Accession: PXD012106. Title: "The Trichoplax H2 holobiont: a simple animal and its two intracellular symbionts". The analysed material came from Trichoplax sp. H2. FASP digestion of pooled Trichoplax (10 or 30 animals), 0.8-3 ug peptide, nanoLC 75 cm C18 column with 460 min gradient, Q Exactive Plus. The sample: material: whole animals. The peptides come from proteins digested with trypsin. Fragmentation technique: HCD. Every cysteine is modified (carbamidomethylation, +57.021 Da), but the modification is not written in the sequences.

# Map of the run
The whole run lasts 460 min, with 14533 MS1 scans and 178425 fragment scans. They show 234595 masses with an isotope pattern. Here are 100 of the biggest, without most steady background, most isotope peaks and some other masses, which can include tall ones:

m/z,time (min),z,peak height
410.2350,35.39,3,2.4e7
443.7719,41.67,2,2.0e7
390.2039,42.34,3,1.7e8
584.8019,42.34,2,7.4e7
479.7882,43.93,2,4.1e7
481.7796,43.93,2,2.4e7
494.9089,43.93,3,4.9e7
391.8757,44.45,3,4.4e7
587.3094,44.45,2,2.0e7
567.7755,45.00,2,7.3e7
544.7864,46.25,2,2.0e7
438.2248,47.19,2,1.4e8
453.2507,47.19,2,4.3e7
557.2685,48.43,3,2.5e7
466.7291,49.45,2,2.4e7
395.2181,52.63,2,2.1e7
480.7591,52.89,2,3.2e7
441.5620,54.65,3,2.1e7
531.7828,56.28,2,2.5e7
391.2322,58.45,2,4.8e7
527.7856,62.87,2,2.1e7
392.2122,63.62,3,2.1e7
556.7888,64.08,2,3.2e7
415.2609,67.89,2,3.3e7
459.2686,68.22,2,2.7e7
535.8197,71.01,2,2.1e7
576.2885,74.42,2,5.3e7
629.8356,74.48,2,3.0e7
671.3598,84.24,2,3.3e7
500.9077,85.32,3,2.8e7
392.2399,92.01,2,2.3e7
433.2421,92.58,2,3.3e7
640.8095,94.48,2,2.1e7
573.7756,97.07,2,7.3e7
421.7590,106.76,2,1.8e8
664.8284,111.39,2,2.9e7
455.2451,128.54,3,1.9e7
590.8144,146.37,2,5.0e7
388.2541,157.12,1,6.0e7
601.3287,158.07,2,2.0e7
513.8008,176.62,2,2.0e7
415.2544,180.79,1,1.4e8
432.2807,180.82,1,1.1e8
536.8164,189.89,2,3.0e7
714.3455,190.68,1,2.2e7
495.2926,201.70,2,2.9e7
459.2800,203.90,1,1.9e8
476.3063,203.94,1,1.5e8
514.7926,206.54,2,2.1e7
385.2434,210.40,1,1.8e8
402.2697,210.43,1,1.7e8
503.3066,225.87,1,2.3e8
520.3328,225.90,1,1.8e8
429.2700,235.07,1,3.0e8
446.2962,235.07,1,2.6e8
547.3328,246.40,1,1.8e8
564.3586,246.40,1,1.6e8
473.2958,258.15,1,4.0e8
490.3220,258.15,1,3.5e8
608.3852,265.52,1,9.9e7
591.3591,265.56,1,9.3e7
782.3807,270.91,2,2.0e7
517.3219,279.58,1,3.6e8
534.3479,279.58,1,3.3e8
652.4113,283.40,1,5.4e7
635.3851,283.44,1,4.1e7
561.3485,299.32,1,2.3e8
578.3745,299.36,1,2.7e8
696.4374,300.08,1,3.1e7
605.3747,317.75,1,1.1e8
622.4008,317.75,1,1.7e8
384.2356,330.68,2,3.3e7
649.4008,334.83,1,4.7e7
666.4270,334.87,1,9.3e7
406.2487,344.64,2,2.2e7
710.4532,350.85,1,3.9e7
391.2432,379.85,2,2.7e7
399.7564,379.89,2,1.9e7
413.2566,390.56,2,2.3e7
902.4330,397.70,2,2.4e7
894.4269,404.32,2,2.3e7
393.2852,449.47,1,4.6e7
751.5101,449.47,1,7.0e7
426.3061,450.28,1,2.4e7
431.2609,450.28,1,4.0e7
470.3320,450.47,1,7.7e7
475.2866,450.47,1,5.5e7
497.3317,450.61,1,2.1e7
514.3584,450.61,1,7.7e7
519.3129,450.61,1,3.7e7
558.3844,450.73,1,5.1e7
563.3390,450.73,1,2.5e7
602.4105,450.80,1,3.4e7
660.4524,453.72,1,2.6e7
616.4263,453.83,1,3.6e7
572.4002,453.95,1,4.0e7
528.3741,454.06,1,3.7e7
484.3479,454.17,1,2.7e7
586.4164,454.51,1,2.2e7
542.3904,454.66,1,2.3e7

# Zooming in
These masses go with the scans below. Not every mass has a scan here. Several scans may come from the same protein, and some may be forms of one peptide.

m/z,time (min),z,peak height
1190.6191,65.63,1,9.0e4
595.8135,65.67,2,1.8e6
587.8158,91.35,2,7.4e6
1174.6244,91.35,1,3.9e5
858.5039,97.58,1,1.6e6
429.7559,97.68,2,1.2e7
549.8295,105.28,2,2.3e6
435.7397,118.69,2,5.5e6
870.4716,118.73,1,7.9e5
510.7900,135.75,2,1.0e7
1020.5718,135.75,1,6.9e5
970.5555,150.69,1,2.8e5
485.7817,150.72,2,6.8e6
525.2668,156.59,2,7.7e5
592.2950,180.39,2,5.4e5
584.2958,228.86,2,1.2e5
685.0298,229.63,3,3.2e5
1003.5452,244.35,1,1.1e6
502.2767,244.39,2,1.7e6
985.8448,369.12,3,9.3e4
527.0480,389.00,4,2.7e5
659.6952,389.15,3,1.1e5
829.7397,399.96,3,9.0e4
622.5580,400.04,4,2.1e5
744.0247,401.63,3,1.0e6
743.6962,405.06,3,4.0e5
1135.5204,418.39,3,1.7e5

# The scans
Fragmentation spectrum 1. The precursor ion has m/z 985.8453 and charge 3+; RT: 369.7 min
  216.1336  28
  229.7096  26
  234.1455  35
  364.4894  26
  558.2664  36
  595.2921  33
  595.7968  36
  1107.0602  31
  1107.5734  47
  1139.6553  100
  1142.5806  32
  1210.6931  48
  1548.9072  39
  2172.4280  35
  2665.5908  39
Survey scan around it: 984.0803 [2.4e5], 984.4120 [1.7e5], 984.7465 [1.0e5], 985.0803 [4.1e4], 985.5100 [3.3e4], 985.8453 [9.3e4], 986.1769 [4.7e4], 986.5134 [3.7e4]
Identified fragments: 1139.6553 (y10) | 1210.6931 (y11) | 1548.9072 (y14) | 558.2664 (b6) | 234.1455 (y2) | 1142.5806 (y21 2+) | 1107.0602 (y20 2+) | 216.1336 (y2-H2O)
Top candidate: IGVCGAIAGYNDSQPLQAPLFHGQLISK as its M+1 isotope
Assignment confidence: 0.90
From: Prostaglandin reductase 1 (TRIADDRAFT_28673, B3S436, Trichoplax adhaerens)

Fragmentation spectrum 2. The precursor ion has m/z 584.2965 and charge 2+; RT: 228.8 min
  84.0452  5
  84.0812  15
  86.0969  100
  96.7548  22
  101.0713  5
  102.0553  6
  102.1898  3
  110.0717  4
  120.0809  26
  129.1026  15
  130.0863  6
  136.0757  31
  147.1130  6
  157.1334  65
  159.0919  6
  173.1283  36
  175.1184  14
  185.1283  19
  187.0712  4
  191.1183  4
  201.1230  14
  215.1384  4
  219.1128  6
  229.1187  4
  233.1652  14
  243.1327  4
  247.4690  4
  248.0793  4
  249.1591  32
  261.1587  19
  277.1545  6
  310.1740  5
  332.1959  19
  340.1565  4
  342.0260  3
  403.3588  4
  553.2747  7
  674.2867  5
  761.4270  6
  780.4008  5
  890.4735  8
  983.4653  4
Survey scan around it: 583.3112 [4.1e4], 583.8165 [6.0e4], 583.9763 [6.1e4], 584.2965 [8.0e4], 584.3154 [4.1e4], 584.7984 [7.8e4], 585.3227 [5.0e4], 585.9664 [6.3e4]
Identified fragments: 86.0969 (imm(L/I)) | 157.1334 (a2) | 136.0757 (imm(Y)) | 185.1283 (b2) | 129.1026 (y1-H2O) | 84.0812 (imm(K-NH3)) | 553.2747 (y4) | 147.1130 (y1) | 159.0919 (imm(W)) | 130.0863 (y1-NH3) | 102.0553 (imm(E)) | 310.1740 (y2) | 84.0452 (imm(E-H2O)) | 983.4653 (y8) | 187.0712 (GE internal)
Top candidate: ALGEMIGWYK
Assignment confidence: 0.90
From: Prostaglandin reductase 1 (TRIADDRAFT_28673, B3S436, Trichoplax adhaerens)

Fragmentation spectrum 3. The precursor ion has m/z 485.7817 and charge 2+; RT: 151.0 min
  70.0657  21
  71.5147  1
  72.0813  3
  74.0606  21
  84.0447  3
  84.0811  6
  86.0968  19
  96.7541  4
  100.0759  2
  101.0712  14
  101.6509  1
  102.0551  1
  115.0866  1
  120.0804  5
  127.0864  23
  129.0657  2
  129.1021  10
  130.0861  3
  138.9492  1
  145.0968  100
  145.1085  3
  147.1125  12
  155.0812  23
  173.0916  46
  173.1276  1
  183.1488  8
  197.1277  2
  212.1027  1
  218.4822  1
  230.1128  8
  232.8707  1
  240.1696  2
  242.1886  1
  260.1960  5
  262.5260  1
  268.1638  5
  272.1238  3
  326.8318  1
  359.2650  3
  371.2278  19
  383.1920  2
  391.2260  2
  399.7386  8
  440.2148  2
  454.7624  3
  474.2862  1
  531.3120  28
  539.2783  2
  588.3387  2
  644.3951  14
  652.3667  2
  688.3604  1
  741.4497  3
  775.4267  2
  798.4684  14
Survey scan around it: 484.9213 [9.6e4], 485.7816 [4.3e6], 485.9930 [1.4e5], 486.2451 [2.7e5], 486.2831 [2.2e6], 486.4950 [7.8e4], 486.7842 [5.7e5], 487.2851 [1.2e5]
Identified fragments: 145.0968 (a2) | 173.0916 (b2) | 531.3120 (y5) | 155.0812 (b2-H2O) | 74.0606 (a1) | 70.0657 (imm(P)) | 86.0968 (imm(L/I)) | 371.2278 (y7 2+) | 101.0712 (AG-CO internal) | 644.3951 (y6) | 798.4684 (y8) | 147.1125 (y1) | 129.1021 (y1-H2O) | 230.1128 (b3) | 399.7386 (y8 2+) | 84.0811 (imm(K-NH3)) | 268.1638 (GPI internal) | 260.1960 (y2) | 359.2650 (y3) | 130.0861 (y1-NH3) | 72.0813 (imm(V)) | 741.4497 (y7) | 272.1238 (GDV internal) | 383.1920 (PIGD internal) | 129.0657 (AG internal) | 391.2260 (y8-NH3 2+) | 212.1027 (b3-H2O) | 474.2862 (y4)
Top candidate: TAGPIGDVLK
Assignment confidence: 0.99
From: Prostaglandin reductase 1 (TRIADDRAFT_28673, B3S436, Trichoplax adhaerens)

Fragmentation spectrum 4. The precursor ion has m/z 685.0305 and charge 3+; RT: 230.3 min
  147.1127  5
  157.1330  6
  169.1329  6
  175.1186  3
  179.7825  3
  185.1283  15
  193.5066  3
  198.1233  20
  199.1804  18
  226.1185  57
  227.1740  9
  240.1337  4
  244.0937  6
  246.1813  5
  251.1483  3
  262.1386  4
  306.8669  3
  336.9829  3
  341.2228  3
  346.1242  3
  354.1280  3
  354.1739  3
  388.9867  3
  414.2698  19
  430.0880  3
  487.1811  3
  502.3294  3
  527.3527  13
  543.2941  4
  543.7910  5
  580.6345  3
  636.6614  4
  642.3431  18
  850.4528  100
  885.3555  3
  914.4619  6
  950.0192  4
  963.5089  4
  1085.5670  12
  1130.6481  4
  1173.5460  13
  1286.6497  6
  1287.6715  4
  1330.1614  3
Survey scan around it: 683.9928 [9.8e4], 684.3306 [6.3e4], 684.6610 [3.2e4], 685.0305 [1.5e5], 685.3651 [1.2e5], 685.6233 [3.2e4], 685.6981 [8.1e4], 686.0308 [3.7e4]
Identified fragments: 850.4528 (y15 2+) | 226.1185 (b3) | 198.1233 (a3) | 414.2698 (y4) | 642.3431 (y17 3+) | 527.3527 (y5) | 147.1127 (y1) | 246.1813 (y2) | 354.1739 (b4)
Top candidate: GAPQPSNFRIDEVDLPAVK
Assignment confidence: 0.90
From: Prostaglandin reductase 1 (TRIADDRAFT_28673, B3S436, Trichoplax adhaerens)

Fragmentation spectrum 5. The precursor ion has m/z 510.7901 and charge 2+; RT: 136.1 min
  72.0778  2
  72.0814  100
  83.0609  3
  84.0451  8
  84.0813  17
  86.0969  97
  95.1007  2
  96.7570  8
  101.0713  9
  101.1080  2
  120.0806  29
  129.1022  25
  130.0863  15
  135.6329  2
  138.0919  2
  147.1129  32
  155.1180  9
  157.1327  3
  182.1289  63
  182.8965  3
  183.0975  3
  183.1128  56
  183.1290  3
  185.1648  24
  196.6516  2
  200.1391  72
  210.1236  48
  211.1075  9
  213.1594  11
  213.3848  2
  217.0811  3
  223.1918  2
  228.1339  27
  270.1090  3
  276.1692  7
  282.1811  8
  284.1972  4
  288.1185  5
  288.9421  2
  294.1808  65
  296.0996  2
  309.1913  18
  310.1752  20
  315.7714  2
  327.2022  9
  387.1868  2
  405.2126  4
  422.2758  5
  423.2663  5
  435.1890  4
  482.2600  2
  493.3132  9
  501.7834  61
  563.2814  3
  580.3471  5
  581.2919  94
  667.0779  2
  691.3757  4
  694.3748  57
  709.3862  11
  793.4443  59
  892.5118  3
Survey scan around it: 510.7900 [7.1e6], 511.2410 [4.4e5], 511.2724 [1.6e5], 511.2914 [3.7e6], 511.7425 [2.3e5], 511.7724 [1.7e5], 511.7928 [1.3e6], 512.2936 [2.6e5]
Identified fragments: 72.0814 (imm(V)) | 86.0969 (imm(L/I)) | 581.2919 (y5) | 200.1391 (a2) | 294.1808 (y2) | 501.7834 (parent-H2O 2+) | 793.4443 (y7) | 694.3748 (y6) | 210.1236 (b2-H2O) | 147.1129 (y1) | 120.0806 (imm(F)) | 228.1339 (b2) | 129.1022 (y1-H2O) | 185.1648 (VI-CO internal) | 310.1752 (b3-NH3) | 309.1913 (b3-H2O) | 84.0813 (imm(K-NH3)) | 130.0863 (y1-NH3) | 213.1594 (VI internal) | 709.3862 (b7-H2O) | 211.1075 (b2-NH3) | 493.3132 (b5-H2O) | 327.2022 (b3) | 101.0713 (a1) | 84.0451 (imm(E-H2O)) | 276.1692 (y2-H2O) | 288.1185 (ASE internal) | 422.2758 (b4-H2O) | 580.3471 (b6-H2O) | 405.2126 (y3-H2O) | 284.1972 (VIA internal) | 435.1890 (ASEF internal) | 270.1090 (ASE-H2O internal) | 563.2814 (y5-H2O) | 217.0811 (SE internal) | 892.5118 (y8) | 101.1080 (imm(K))
Top candidate: QVVIASEFK
Assignment confidence: 0.99
From: Prostaglandin reductase 1 (TRIADDRAFT_28673, B3S436, Trichoplax adhaerens)

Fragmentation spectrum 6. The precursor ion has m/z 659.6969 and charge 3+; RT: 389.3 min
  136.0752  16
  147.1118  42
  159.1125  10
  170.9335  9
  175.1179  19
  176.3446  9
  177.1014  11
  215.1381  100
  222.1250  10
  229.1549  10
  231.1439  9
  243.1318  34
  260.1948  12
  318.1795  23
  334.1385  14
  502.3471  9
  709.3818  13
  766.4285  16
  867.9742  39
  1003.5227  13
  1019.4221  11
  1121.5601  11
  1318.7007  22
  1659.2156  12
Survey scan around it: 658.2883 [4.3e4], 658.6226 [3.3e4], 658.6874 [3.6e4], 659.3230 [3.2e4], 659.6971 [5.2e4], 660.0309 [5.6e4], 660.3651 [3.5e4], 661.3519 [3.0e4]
Identified fragments: 215.1381 (a2) | 147.1118 (y1) | 867.9742 (y15 2+) | 243.1318 (b2) | 318.1795 (GFL internal) | 1318.7007 (y11) | 334.1385 (EGF internal) | 709.3818 (y12 2+) | 1003.5227 (y8) | 260.1948 (y2)
Top candidate: IEGFLVTTLMTRPEELK
Assignment confidence: 0.90
From: Prostaglandin reductase 1 (TRIADDRAFT_28673, B3S436, Trichoplax adhaerens)

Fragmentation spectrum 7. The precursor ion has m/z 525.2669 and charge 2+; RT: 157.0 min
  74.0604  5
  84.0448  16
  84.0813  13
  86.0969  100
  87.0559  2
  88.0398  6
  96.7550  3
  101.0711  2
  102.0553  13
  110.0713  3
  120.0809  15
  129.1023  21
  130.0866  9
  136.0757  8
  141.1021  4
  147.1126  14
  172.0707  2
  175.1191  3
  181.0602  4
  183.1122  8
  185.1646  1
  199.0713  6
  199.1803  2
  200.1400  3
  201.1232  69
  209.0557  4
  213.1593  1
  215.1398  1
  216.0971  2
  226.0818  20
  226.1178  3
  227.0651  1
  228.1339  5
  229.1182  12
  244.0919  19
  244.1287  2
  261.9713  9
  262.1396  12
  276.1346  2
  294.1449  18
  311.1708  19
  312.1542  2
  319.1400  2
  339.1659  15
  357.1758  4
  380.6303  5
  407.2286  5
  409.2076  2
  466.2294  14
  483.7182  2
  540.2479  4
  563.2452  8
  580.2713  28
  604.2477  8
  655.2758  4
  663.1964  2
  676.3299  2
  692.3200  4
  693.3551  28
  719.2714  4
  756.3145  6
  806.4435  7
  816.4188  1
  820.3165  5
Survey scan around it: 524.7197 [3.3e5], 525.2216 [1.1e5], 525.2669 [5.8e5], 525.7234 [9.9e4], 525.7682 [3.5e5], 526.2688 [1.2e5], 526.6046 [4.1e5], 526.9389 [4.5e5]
Identified fragments: 86.0969 (imm(L/I)) | 693.3551 (y6) | 580.2713 (y5) | 129.1023 (y1-H2O) | 226.0818 (b2-H2O) | 244.0919 (b2) | 84.0448 (imm(E-H2O)) | 120.0809 (imm(F)) | 339.1659 (b3-H2O) | 147.1126 (y1) | 466.2294 (y4) | 102.0553 (a1) | 84.0813 (imm(K-NH3)) | 262.1396 (y2) | 130.0866 (y1-NH3) | 563.2452 (y5-NH3) | 806.4435 (y7) | 88.0398 (imm(D)) | 228.1339 (NI internal) | 357.1758 (b3) | 200.1400 (NI-CO internal) | 216.0971 (a2) | 87.0559 (imm(N)) | 676.3299 (y6-NH3) | 319.1400 (NGF internal) | 244.1287 (y2-H2O) | 172.0707 (NG internal) | 409.2076 (y3) | 227.0651 (b2-NH3)
Top candidate: ENILNGFDK
Assignment confidence: 0.99
From: Prostaglandin reductase 1 (TRIADDRAFT_28673, B3S436, Trichoplax adhaerens)

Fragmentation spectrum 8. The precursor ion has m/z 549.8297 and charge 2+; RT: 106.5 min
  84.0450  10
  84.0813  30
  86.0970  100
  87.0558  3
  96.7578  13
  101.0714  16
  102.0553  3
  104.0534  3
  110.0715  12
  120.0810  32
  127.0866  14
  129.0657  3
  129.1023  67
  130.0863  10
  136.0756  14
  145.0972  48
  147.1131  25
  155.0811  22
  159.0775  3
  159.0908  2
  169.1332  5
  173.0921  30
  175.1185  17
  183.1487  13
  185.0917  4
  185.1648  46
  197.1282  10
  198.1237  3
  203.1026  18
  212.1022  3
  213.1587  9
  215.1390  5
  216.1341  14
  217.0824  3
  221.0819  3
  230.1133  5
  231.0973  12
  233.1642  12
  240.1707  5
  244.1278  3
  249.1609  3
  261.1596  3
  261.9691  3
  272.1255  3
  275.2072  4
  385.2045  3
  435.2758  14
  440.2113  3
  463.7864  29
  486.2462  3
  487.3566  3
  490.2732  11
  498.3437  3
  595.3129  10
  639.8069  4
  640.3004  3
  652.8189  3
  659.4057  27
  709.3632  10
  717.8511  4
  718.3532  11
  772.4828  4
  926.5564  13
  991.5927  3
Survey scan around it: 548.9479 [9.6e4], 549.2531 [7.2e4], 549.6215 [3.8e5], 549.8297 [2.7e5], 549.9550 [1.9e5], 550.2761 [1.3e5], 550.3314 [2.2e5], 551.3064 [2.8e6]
Relative to scan 3, the neutral mass is about 128.10 Da heavier. Shared peaks include that scan's b2, b3 and y1. Moved by the same mass, divided by the ion's charge: that scan's y3 to 487.3566 (y4 here), y5 to 659.4057 (y6 here), y6 to 772.4828 (y7 here), y7 2+ to 435.2758 (y8 2+ here), y8 to 926.5564 (y9 here).
Identified fragments: 86.0970 (imm(L/I)) | 129.1023 (y1-H2O) | 145.0972 (a2) | 185.1648 (VL-CO internal) | 84.0813 (imm(K-NH3)) | 173.0921 (b2) | 463.7864 (y9 2+) | 659.4057 (y6) | 147.1131 (y1) | 155.0811 (b2-H2O) | 101.0714 (AG-CO internal) | 435.2758 (y8 2+) | 926.5564 (y9) | 130.0863 (y1-NH3) | 213.1587 (VL internal) | 230.1133 (b3) | 275.2072 (y2) | 772.4828 (y7) | 272.1255 (GDV internal) | 487.3566 (y4) | 385.2045 (IGDV internal) | 212.1022 (b3-H2O) | 129.0657 (AG internal)
Top candidate: TAGPIGDVLKK
Assignment confidence: 0.99
From: Prostaglandin reductase 1 (TRIADDRAFT_28673, B3S436, Trichoplax adhaerens)

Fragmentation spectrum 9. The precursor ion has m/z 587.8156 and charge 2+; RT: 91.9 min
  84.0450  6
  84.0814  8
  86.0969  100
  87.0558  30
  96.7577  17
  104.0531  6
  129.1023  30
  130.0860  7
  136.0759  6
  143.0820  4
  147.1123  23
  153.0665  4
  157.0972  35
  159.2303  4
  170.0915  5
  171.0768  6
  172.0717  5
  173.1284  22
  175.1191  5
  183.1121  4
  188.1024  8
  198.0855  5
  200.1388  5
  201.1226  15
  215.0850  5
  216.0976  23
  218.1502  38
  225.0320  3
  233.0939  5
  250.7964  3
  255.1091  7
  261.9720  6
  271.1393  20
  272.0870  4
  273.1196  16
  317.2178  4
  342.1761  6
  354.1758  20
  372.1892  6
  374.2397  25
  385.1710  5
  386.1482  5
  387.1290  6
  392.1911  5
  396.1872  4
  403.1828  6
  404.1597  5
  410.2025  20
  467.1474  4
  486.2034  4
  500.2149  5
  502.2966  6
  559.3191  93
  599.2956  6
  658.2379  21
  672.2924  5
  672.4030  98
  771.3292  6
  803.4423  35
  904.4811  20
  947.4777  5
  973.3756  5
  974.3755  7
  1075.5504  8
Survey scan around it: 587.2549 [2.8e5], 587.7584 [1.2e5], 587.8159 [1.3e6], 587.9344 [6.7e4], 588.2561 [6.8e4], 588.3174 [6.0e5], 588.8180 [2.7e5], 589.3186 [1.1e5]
Identified fragments: 86.0969 (imm(L/I)) | 672.4030 (y7) | 559.3191 (y6) | 218.1502 (y2) | 157.0972 (b2) | 803.4423 (y8) | 129.1023 (a2) | 87.0558 (imm(N)) | 374.2397 (y4) | 147.1123 (y1) | 216.0976 (NT internal) | 271.1393 (b3) | 904.4811 (y9) | 354.1758 (b4-H2O) | 273.1196 (GNT internal) | 201.1226 (y2-NH3) | 188.1024 (NT-CO internal) | 84.0814 (imm(K-NH3)) | 1075.5504 (y11) | 255.1091 (GNT-H2O internal) | 130.0860 (y1-NH3) | 372.1892 (b4) | 342.1761 (GQGV internal) | 84.0450 (imm(Q-NH3)) | 104.0531 (imm(M)) | 502.2966 (y5) | 172.0717 (GN internal) | 233.0939 (TM internal) | 215.0850 (TM-H2O internal) | 200.1388 (y2-H2O) | 198.0855 (NT-H2O internal) | 404.1597 (GNTM internal) | 486.2034 (b5-NH3) | 317.2178 (y3)
Top candidate: VGNTMIGQGVAK
Assignment confidence: 0.99
From: Prostaglandin reductase 1 (TRIADDRAFT_28673, B3S436, Trichoplax adhaerens)

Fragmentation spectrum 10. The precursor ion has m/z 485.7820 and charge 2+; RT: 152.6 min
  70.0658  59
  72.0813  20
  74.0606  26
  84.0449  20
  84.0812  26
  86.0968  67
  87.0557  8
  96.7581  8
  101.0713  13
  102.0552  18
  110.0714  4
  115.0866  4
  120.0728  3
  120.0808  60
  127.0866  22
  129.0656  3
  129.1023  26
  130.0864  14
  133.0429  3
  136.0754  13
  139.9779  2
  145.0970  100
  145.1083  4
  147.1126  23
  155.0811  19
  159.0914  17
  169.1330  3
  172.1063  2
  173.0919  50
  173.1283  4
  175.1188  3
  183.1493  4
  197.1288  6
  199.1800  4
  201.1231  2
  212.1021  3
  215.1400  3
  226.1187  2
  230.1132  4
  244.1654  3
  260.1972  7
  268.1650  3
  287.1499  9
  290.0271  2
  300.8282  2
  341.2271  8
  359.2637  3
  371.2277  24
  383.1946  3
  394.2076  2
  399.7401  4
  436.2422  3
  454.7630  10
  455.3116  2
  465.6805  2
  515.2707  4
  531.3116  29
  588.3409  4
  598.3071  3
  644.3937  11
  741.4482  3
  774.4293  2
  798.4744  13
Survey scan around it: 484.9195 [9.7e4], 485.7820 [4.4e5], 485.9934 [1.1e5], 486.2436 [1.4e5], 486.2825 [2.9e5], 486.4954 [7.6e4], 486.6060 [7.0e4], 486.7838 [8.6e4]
The same precursor as scan 3, but 2 min later. Shared peaks include that scan's y2, y3, y5, y6, y7, y7 2+, y8 and y8 2+.
Identified fragments: 145.0970 (a2) | 86.0968 (imm(L/I)) | 70.0658 (imm(P)) | 173.0919 (b2) | 531.3116 (y5) | 129.1023 (y1-H2O) | 84.0812 (imm(K-NH3)) | 74.0606 (a1) | 371.2277 (y7 2+) | 147.1126 (y1) | 72.0813 (imm(V)) | 155.0811 (b2-H2O) | 130.0864 (y1-NH3) | 101.0713 (AG-CO internal) | 798.4744 (y8) | 644.3937 (y6) | 260.1972 (y2) | 399.7401 (y8 2+) | 230.1132 (b3) | 268.1650 (GPI internal) | 741.4482 (y7) | 129.0656 (AG internal) | 359.2637 (y3) | 383.1946 (PIGD internal) | 212.1021 (b3-H2O) | 226.1187 (AGP internal)
Top candidate: TAGPIGDVLK
Assignment confidence: 0.99
From: Prostaglandin reductase 1 (TRIADDRAFT_28673, B3S436, Trichoplax adhaerens)

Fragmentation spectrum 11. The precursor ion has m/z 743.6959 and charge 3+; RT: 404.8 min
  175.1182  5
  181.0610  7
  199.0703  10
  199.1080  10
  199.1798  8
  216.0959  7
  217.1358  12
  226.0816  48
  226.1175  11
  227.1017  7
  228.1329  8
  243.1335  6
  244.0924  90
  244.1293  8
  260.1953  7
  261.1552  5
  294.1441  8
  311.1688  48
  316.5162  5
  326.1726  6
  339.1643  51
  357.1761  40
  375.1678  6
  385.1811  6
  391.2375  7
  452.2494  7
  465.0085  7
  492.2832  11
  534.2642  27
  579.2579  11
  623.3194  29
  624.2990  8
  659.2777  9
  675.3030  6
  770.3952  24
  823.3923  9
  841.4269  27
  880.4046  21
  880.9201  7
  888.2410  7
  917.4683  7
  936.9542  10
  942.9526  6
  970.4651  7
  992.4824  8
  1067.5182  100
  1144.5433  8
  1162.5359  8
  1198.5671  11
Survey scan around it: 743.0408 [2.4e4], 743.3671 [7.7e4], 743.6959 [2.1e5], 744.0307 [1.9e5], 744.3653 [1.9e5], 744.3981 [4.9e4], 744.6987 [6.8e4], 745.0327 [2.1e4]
Identified fragments: 1067.5182 (y9) | 244.0924 (b2) | 339.1643 (b3-H2O) | 226.0816 (b2-H2O) | 357.1761 (b3) | 623.3194 (y5) | 841.4269 (y7) | 534.2642 (y9 2+) | 770.3952 (y6) | 880.4046 (y15 2+) | 492.2832 (y4) | 1198.5671 (y10) | 936.9542 (y16 2+) | 199.1080 (PE-CO internal) | 823.3923 (y14 2+) | 1144.5433 (b10-H2O) | 228.1329 (NI internal) | 244.1293 (DK internal) | 624.2990 (b6-NH3) | 1162.5359 (b10) | 227.1017 (PE internal) | 970.4651 (y8) | 452.2494 (b4-H2O) | 391.2375 (y3) | 260.1953 (y2) | 216.0959 (a2) | 375.1678 (DKM internal)
Top candidate: ENILNGFDKMPEAFMTMLK
Assignment confidence: 0.99
From: Prostaglandin reductase 1 (TRIADDRAFT_28673, B3S436, Trichoplax adhaerens)

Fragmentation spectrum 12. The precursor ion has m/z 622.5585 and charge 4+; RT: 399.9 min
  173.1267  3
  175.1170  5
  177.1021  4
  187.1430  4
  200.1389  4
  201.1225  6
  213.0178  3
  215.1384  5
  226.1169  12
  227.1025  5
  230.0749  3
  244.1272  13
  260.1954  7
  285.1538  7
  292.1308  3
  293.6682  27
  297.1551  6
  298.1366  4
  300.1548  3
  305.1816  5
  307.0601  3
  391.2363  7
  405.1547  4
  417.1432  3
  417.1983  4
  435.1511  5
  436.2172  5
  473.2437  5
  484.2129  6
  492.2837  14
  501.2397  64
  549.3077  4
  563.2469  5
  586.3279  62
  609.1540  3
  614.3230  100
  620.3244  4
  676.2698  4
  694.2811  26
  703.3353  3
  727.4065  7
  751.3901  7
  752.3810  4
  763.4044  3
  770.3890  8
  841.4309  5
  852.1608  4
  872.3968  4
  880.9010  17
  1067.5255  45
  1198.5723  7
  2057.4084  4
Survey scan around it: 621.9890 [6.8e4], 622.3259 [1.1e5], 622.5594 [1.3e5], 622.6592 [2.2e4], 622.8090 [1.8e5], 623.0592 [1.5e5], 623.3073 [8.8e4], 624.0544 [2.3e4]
Relative to scan 11, this peptide measures about 258.14 Da heavier. The peaks in common include that scan's y2, y3, y4, y6, y7, y9 and y10.
Identified fragments: 614.3230 (b5) | 501.2397 (b4) | 586.3279 (a5) | 1067.5255 (y9) | 880.9010 (y15 2+) | 492.2837 (y4) | 244.1272 (DK internal) | 770.3890 (y6) | 727.4065 (b6) | 1198.5723 (y10) | 391.2363 (y3) | 260.1954 (y2) | 484.2129 (b4-NH3) | 435.1511 (N[Deamidated]GFD internal) | 841.4309 (y7) | 227.1025 (PE internal) | 473.2437 (a4) | 752.3810 (y6-H2O) | 298.1366 (PEA internal) | 872.3968 (y15-NH3 2+)
Top candidate: TRENILN[Deamidated]GFDKMPEAFMTMLK
Assignment confidence: 0.90
From: Prostaglandin reductase 1 (TRIADDRAFT_28673, B3S436, Trichoplax adhaerens)

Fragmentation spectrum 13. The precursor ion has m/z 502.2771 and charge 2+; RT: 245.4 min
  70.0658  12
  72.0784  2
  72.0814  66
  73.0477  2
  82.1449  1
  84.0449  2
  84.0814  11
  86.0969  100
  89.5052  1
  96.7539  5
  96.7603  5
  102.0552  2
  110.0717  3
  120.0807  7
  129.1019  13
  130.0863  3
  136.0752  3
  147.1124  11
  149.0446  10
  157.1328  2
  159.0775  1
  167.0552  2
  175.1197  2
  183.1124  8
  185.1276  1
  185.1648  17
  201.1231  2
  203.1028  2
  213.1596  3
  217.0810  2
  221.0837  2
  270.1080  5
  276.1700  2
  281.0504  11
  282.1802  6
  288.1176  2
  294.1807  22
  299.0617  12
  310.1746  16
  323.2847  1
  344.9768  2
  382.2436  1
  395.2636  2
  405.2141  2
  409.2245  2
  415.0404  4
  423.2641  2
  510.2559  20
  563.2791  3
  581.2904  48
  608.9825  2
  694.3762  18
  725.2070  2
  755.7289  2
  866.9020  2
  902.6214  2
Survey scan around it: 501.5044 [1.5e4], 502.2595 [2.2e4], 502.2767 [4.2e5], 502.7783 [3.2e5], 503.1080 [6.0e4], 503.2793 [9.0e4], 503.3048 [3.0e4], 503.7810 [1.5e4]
Against scan 5, this peptide measures about 17.03 Da lighter. Recurring here: that scan's y1, y2, y5 and y6. Moved by the same mass: that scan's b3 to 310.1746.
Identified fragments: 86.0969 (imm(L/I)) | 72.0814 (imm(V)) | 581.2904 (y5) | 294.1807 (y2) | 510.2559 (y4) | 694.3762 (y6) | 185.1648 (VI-CO internal) | 310.1746 (b3) | 129.1019 (y1-H2O) | 147.1124 (y1) | 84.0814 (imm(K-NH3)) | 183.1124 (a2) | 120.0807 (imm(F)) | 282.1802 (a3) | 270.1080 (ASE-H2O internal) | 563.2791 (y5-H2O) | 213.1596 (VI internal) | 130.0863 (y1-NH3) | 288.1176 (ASE internal) | 276.1700 (y2-H2O) | 217.0810 (SE internal) | 157.1328 (IA-CO internal) | 395.2636 (a4) | 405.2141 (y3-H2O) | 102.0552 (imm(E)) | 84.0449 (a1) | 423.2641 (b4) | 185.1276 (IA internal) | 159.0775 (AS internal)
Top candidate: [Gln->pyro-Glu]-QVVIASEFK
Assignment confidence: 0.99
From: Prostaglandin reductase 1 (TRIADDRAFT_28673, B3S436, Trichoplax adhaerens)

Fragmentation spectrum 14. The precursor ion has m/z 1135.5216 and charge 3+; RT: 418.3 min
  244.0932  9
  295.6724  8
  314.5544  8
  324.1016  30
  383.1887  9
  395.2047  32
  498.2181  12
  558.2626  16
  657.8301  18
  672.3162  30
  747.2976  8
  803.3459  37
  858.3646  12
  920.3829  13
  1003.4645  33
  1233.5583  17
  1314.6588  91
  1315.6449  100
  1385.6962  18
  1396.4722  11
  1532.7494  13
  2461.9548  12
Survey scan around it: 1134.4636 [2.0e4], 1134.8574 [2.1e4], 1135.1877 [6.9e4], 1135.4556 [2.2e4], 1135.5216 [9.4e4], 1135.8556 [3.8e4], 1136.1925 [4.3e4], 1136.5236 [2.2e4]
Identified fragments: 1314.6588 (y11) | 803.3459 (y6) | 1003.4645 (y8) | 395.2047 (y3) | 324.1016 (b2) | 672.3162 (y5) | 1385.6962 (y12) | 657.8301 (y11 2+) | 1233.5583 (y22-NH3 2+) | 558.2626 (y4) | 1532.7494 (y13) | 920.3829 (b8) | 498.2181 (PN[Deamidated]GID internal) | 244.0932 (EN internal)
Top candidate: YCPN[Deamidated]GIDVFFENVGGEAFAPTLSLMNYYGR as its M+2 isotope
Assignment confidence: 0.90
From: Prostaglandin reductase 1 (TRIADDRAFT_28673, B3S436, Trichoplax adhaerens)

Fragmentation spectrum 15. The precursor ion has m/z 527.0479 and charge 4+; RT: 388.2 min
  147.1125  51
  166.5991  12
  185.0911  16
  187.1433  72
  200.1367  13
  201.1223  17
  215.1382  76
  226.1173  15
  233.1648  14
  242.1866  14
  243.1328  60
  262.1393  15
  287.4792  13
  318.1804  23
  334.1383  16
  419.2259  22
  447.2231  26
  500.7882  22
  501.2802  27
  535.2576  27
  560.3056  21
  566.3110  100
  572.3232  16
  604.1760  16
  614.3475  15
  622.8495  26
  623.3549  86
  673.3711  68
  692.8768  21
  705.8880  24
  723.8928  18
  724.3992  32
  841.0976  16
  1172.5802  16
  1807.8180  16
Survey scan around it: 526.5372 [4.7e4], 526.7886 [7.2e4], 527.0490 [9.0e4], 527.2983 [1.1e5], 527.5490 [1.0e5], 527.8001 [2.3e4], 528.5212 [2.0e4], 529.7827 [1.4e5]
Identified fragments: 566.3110 (y9 2+) | 215.1382 (a2) | 673.3711 (y11 2+) | 243.1328 (b2) | 147.1125 (y1) | 622.8495 (y10 2+) | 447.2231 (b4) | 318.1804 (GFL internal) | 500.7882 (y8 2+) | 419.2259 (a4) | 560.3056 (b5) | 723.8928 (y12 2+) | 201.1223 (VT internal) | 334.1383 (EGF internal) | 614.3475 (y10-NH3 2+) | 242.1866 (LK internal)
Top candidate: IEGFLVTTLMTRPEELKK
Assignment confidence: 0.99
From: Prostaglandin reductase 1 (TRIADDRAFT_28673, B3S436, Trichoplax adhaerens)

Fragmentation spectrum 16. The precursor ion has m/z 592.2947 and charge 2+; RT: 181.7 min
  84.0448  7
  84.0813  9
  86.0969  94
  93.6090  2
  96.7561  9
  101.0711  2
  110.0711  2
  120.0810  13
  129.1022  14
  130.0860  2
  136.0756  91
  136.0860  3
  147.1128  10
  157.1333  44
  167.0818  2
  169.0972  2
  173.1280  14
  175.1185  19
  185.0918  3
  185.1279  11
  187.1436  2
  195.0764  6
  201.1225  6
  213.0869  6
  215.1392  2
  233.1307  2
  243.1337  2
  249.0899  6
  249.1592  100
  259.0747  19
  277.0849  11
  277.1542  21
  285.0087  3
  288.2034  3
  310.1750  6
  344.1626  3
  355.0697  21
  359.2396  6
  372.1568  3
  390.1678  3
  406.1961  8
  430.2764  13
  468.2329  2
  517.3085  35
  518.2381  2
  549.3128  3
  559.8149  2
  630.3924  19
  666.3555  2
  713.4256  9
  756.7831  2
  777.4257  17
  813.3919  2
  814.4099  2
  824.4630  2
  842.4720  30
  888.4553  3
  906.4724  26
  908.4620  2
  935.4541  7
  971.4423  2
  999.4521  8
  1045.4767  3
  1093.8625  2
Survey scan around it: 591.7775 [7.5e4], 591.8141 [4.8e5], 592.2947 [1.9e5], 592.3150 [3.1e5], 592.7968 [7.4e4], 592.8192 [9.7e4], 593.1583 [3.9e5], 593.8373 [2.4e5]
Compared with scan 2, the neutral mass is about 16.00 Da heavier. Recurring here: that scan's b2, y1 and y2. Moved by the same mass: that scan's y8 to 999.4521.
Identified fragments: 86.0969 (imm(L/I)) | 136.0756 (imm(Y)) | 157.1333 (a2) | 129.1022 (y1-H2O) | 185.1279 (b2) | 147.1128 (y1) | 84.0813 (imm(K-NH3)) | 999.4521 (y8) | 935.4541 (y8-CH4SO) | 84.0448 (imm(E-H2O)) | 310.1750 (y2) | 390.1678 (EM[Oxidation]I internal) | 372.1568 (EM[Oxidation]I-H2O internal) | 666.3555 (y5) | 130.0860 (y1-NH3) | 813.3919 (y6) | 518.2381 (b5)
Top candidate: ALGEM[Oxidation]IGWYK
Assignment confidence: 0.99
From: Prostaglandin reductase 1 (TRIADDRAFT_28673, B3S436, Trichoplax adhaerens)
Probably co-isolated: YIEM[Oxidation]ISAAIR (2+), giving 175.1185 (y1) | 277.1542 (b2) | 288.2034 (y2) | 359.2396 (y3) | 406.1961 (b3) | 430.2764 (y4) | 517.3085 (y5) | 630.3924 (y6) | 777.4257 (y7) | 906.4724 (y8)

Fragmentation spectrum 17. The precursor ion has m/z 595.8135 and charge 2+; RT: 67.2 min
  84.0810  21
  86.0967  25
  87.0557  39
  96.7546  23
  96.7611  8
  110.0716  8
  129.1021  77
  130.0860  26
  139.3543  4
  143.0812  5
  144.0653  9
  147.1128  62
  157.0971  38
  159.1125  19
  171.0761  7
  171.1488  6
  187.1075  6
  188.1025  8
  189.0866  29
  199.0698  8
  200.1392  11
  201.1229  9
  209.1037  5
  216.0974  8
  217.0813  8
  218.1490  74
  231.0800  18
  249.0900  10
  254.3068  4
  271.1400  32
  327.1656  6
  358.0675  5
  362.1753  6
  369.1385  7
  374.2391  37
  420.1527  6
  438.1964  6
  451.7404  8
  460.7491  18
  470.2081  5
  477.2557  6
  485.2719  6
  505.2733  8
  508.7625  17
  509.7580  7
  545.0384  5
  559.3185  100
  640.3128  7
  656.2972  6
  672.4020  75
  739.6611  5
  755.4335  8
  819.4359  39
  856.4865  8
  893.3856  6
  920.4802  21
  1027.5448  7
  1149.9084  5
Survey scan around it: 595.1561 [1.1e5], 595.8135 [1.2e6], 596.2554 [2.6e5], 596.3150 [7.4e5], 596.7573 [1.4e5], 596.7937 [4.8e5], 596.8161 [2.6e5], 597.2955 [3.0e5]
Compared with scan 9, this peptide measures about 16.00 Da heavier. The peaks in common include scan 9's b2, b3, y1, y2, y4, y6 and y7. Shifted by that mass: scan 9's y8 to 819.4359, y9 to 920.4802.
Identified fragments: 559.3185 (y6) | 129.1021 (a2) | 672.4020 (y7) | 218.1490 (y2) | 147.1128 (y1) | 819.4359 (y8) | 87.0557 (imm(N)) | 157.0971 (b2) | 374.2391 (y4) | 271.1400 (b3) | 130.0860 (y1-NH3) | 86.0967 (imm(L/I)) | 920.4802 (y9) | 84.0810 (imm(K-NH3)) | 460.7491 (y9 2+) | 231.0800 (TM[Oxidation]-H2O internal) | 508.7625 (y10-H2O 2+) | 200.1392 (y2-H2O) | 249.0900 (TM[Oxidation] internal) | 201.1229 (y2-NH3) | 216.0974 (NT internal) | 856.4865 (y9-CH4SO) | 188.1025 (NT-CO internal) | 451.7404 (y9-H2O 2+) | 1027.5448 (y11-CH4SO) | 362.1753 (TM[Oxidation]I internal) | 485.2719 (y5-NH3) | 420.1527 (GNTM[Oxidation] internal)
Top candidate: VGNTM[Oxidation]IGQGVAK
Assignment confidence: 0.99
From: Prostaglandin reductase 1 (TRIADDRAFT_28673, B3S436, Trichoplax adhaerens)

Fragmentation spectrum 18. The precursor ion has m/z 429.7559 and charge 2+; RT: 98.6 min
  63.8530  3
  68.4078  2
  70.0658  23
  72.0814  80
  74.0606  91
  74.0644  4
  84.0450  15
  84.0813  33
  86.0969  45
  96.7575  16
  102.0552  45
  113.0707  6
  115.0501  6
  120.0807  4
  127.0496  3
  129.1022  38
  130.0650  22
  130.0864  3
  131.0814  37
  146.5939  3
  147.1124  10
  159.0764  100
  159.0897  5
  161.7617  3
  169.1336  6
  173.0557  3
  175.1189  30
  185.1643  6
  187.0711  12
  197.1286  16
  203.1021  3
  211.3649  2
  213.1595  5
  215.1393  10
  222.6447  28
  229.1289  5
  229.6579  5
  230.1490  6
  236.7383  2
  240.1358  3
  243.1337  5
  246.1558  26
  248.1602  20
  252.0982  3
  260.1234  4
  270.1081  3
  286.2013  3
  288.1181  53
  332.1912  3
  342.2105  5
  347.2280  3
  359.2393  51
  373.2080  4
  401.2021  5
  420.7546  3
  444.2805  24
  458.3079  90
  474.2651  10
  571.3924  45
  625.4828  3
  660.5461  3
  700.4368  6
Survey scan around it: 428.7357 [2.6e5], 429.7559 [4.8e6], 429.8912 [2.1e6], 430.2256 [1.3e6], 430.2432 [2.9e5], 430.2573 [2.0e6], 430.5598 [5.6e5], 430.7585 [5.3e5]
Identified fragments: 159.0764 (b2) | 74.0606 (a1) | 458.3079 (y4) | 72.0814 (imm(V)) | 288.1181 (b3) | 359.2393 (y3) | 571.3924 (y5) | 102.0552 (imm(E)) | 86.0969 (imm(L/I)) | 131.0814 (a2) | 175.1189 (y1) | 246.1558 (y2) | 84.0450 (imm(E-H2O)) | 187.0711 (GE internal) | 215.1393 (EI-CO internal) | 185.1643 (IV-CO internal) | 700.4368 (y6) | 401.2021 (b4) | 213.1595 (IV internal) | 229.1289 (y2-NH3) | 229.6579 (y4 2+) | 342.2105 (y3-NH3) | 243.1337 (EI internal) | 373.2080 (a4) | 260.1234 (a3) | 420.7546 (parent-H2O 2+) | 270.1081 (b3-H2O) | 286.2013 (y5 2+)
Top candidate: TGEIVLAR
Assignment confidence: 0.99
From: Prostaglandin reductase 1 (TRIADDRAFT_28673, B3S436, Trichoplax adhaerens)

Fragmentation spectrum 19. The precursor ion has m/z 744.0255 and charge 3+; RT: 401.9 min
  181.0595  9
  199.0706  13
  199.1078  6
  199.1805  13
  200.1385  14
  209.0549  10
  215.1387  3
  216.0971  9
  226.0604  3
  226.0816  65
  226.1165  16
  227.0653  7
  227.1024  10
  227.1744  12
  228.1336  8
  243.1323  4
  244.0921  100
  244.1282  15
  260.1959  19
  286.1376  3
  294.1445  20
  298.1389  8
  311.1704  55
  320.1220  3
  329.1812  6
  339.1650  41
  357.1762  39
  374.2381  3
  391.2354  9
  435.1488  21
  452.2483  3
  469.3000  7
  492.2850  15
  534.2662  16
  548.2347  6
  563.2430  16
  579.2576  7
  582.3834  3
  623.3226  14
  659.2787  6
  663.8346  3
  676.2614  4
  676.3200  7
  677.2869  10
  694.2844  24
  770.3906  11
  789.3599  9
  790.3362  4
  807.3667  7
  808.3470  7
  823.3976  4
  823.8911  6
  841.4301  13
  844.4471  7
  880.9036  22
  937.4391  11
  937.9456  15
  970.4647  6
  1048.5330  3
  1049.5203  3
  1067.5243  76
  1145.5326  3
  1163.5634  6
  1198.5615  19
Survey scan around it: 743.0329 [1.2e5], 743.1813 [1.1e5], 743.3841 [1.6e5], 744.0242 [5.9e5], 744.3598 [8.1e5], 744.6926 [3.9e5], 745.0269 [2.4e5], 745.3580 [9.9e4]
Against scan 11, the neutral mass is about 0.99 Da heavier. The peaks in common include scan 11's y5, y6, y7, y8, y9, y9 2+, y10 and y14 2+. Shifted by that mass, divided by the ion's charge: scan 11's y15 2+ to 880.9036, y16 2+ to 937.4391.
Identified fragments: 244.0921 (b2) | 1067.5243 (y9) | 226.0816 (b2-H2O) | 339.1650 (b3-H2O) | 357.1762 (b3) | 880.9036 (y15 2+) | 435.1488 (N[Deamidated]GFD internal) | 1198.5615 (y10) | 260.1959 (y2) | 534.2662 (y9 2+) | 937.9456 (y16 2+ M+1) | 492.2850 (y4) | 244.1282 (DK internal) | 200.1385 (NI-CO internal) | 623.3226 (y5) | 841.4301 (y7) | 199.1805 (IL-CO internal) | 227.1744 (IL internal) | 937.4391 (y16 2+) | 770.3906 (y6) | 227.1024 (PE internal) | 391.2354 (y3) | 216.0971 (a2) | 298.1389 (PEA internal) | 228.1336 (NI internal) | 227.0653 (b2-NH3) | 329.1812 (a3) | 970.4647 (y8) | 199.1078 (PE-CO internal) | 823.3976 (y14 2+) | 1145.5326 (b10-H2O) | 286.1376 (LN[Deamidated]G internal) | 663.8346 (y11 2+) | 1049.5203 (y9-H2O) | 320.1220 (N[Deamidated]GF internal) | 452.2483 (b4-H2O)
Top candidate: ENILN[Deamidated]GFDKMPEAFMTMLK
Assignment confidence: 0.90
From: Prostaglandin reductase 1 (TRIADDRAFT_28673, B3S436, Trichoplax adhaerens)

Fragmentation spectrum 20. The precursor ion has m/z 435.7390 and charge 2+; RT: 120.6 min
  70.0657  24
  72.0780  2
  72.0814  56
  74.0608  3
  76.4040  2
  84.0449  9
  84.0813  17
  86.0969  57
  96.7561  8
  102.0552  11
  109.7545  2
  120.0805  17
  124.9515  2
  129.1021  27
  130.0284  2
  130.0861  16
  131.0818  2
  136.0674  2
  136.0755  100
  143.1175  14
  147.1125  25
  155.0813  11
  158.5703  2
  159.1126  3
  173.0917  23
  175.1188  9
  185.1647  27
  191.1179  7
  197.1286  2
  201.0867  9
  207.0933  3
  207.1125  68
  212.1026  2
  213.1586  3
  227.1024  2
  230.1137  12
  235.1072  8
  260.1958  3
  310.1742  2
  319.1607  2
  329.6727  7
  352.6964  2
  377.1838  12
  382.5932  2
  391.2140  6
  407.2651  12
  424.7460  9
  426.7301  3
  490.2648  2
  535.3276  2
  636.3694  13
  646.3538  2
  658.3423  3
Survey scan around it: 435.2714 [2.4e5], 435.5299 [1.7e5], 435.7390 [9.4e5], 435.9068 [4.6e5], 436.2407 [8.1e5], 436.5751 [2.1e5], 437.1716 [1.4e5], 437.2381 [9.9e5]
Identified fragments: 136.0755 (imm(Y)) | 207.1125 (a2) | 86.0969 (imm(L/I)) | 129.1021 (y1-H2O) | 147.1125 (y1) | 84.0813 (imm(K-NH3)) | 120.0805 (imm(F)) | 130.0861 (y1-NH3) | 636.3694 (y5) | 230.1137 (TQ internal) | 407.2651 (y3) | 377.1838 (TQF internal) | 84.0449 (imm(Q-NH3)) | 235.1072 (b2) | 391.2140 (y6-H2O 2+) | 426.7301 (parent-H2O 2+) | 260.1958 (y2) | 74.0608 (imm(T)) | 535.3276 (y4) | 310.1742 (y5-NH3 2+) | 490.2648 (TQFL internal) | 212.1026 (TQ-H2O internal)
Top candidate: AYTQFLK
Assignment confidence: 0.95
From: Prostaglandin reductase 1 (TRIADDRAFT_28673, B3S436, Trichoplax adhaerens)

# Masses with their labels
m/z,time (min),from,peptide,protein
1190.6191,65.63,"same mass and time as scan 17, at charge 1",VGNTM[Oxidation]IGQGVAK,Prostaglandin reductase 1 (B3S436)
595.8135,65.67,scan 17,VGNTM[Oxidation]IGQGVAK,Prostaglandin reductase 1 (B3S436)
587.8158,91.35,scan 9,VGNTMIGQGVAK,Prostaglandin reductase 1 (B3S436)
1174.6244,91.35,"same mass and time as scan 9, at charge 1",VGNTMIGQGVAK,Prostaglandin reductase 1 (B3S436)
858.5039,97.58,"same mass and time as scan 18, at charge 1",TGEIVLAR,Prostaglandin reductase 1 (B3S436)
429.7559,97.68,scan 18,TGEIVLAR,Prostaglandin reductase 1 (B3S436)
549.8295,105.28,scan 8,TAGPIGDVLKK,Prostaglandin reductase 1 (B3S436)
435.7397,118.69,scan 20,AYTQFLK,Prostaglandin reductase 1 (B3S436)
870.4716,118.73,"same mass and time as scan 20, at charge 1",AYTQFLK,Prostaglandin reductase 1 (B3S436)
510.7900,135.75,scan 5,QVVIASEFK,Prostaglandin reductase 1 (B3S436)
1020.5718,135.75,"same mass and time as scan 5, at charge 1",QVVIASEFK,Prostaglandin reductase 1 (B3S436)
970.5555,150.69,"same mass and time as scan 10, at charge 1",TAGPIGDVLK,Prostaglandin reductase 1 (B3S436)
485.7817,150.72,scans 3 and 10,TAGPIGDVLK,Prostaglandin reductase 1 (B3S436)
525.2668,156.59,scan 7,ENILNGFDK,Prostaglandin reductase 1 (B3S436)
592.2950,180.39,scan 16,ALGEM[Oxidation]IGWYK,Prostaglandin reductase 1 (B3S436)
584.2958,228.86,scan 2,ALGEMIGWYK,Prostaglandin reductase 1 (B3S436)
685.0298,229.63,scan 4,GAPQPSNFRIDEVDLPAVK,Prostaglandin reductase 1 (B3S436)
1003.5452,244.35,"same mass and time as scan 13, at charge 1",[Gln->pyro-Glu]-QVVIASEFK,Prostaglandin reductase 1 (B3S436)
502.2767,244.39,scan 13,[Gln->pyro-Glu]-QVVIASEFK,Prostaglandin reductase 1 (B3S436)
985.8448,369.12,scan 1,IGVCGAIAGYNDSQPLQAPLFHGQLISK as its M+1 isotope,Prostaglandin reductase 1 (B3S436)
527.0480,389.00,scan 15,IEGFLVTTLMTRPEELKK,Prostaglandin reductase 1 (B3S436)
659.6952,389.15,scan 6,IEGFLVTTLMTRPEELK,Prostaglandin reductase 1 (B3S436)
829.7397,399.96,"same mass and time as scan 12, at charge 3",TRENILN[Deamidated]GFDKMPEAFMTMLK,Prostaglandin reductase 1 (B3S436)
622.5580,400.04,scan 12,TRENILN[Deamidated]GFDKMPEAFMTMLK,Prostaglandin reductase 1 (B3S436)
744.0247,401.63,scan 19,ENILN[Deamidated]GFDKMPEAFMTMLK,Prostaglandin reductase 1 (B3S436)
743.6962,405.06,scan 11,ENILNGFDKMPEAFMTMLK,Prostaglandin reductase 1 (B3S436)
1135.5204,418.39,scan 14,YCPN[Deamidated]GIDVFFENVGGEAFAPTLSLMNYYGR as its M+2 isotope,Prostaglandin reductase 1 (B3S436)

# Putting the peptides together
- Scans 1, 2, 3, 4, 5, 6, 7, 8, 9, 10, 11, 12, 13, 14, 15, 16, 17, 18, 19 and 20: 15 peptides of Prostaglandin reductase 1 (TRIADDRAFT_28673, B3S436, Trichoplax adhaerens). These scans cover residues 5-32, 51-69, 80-87, 195-263, 267-294 and 300-320 of its 331 residues.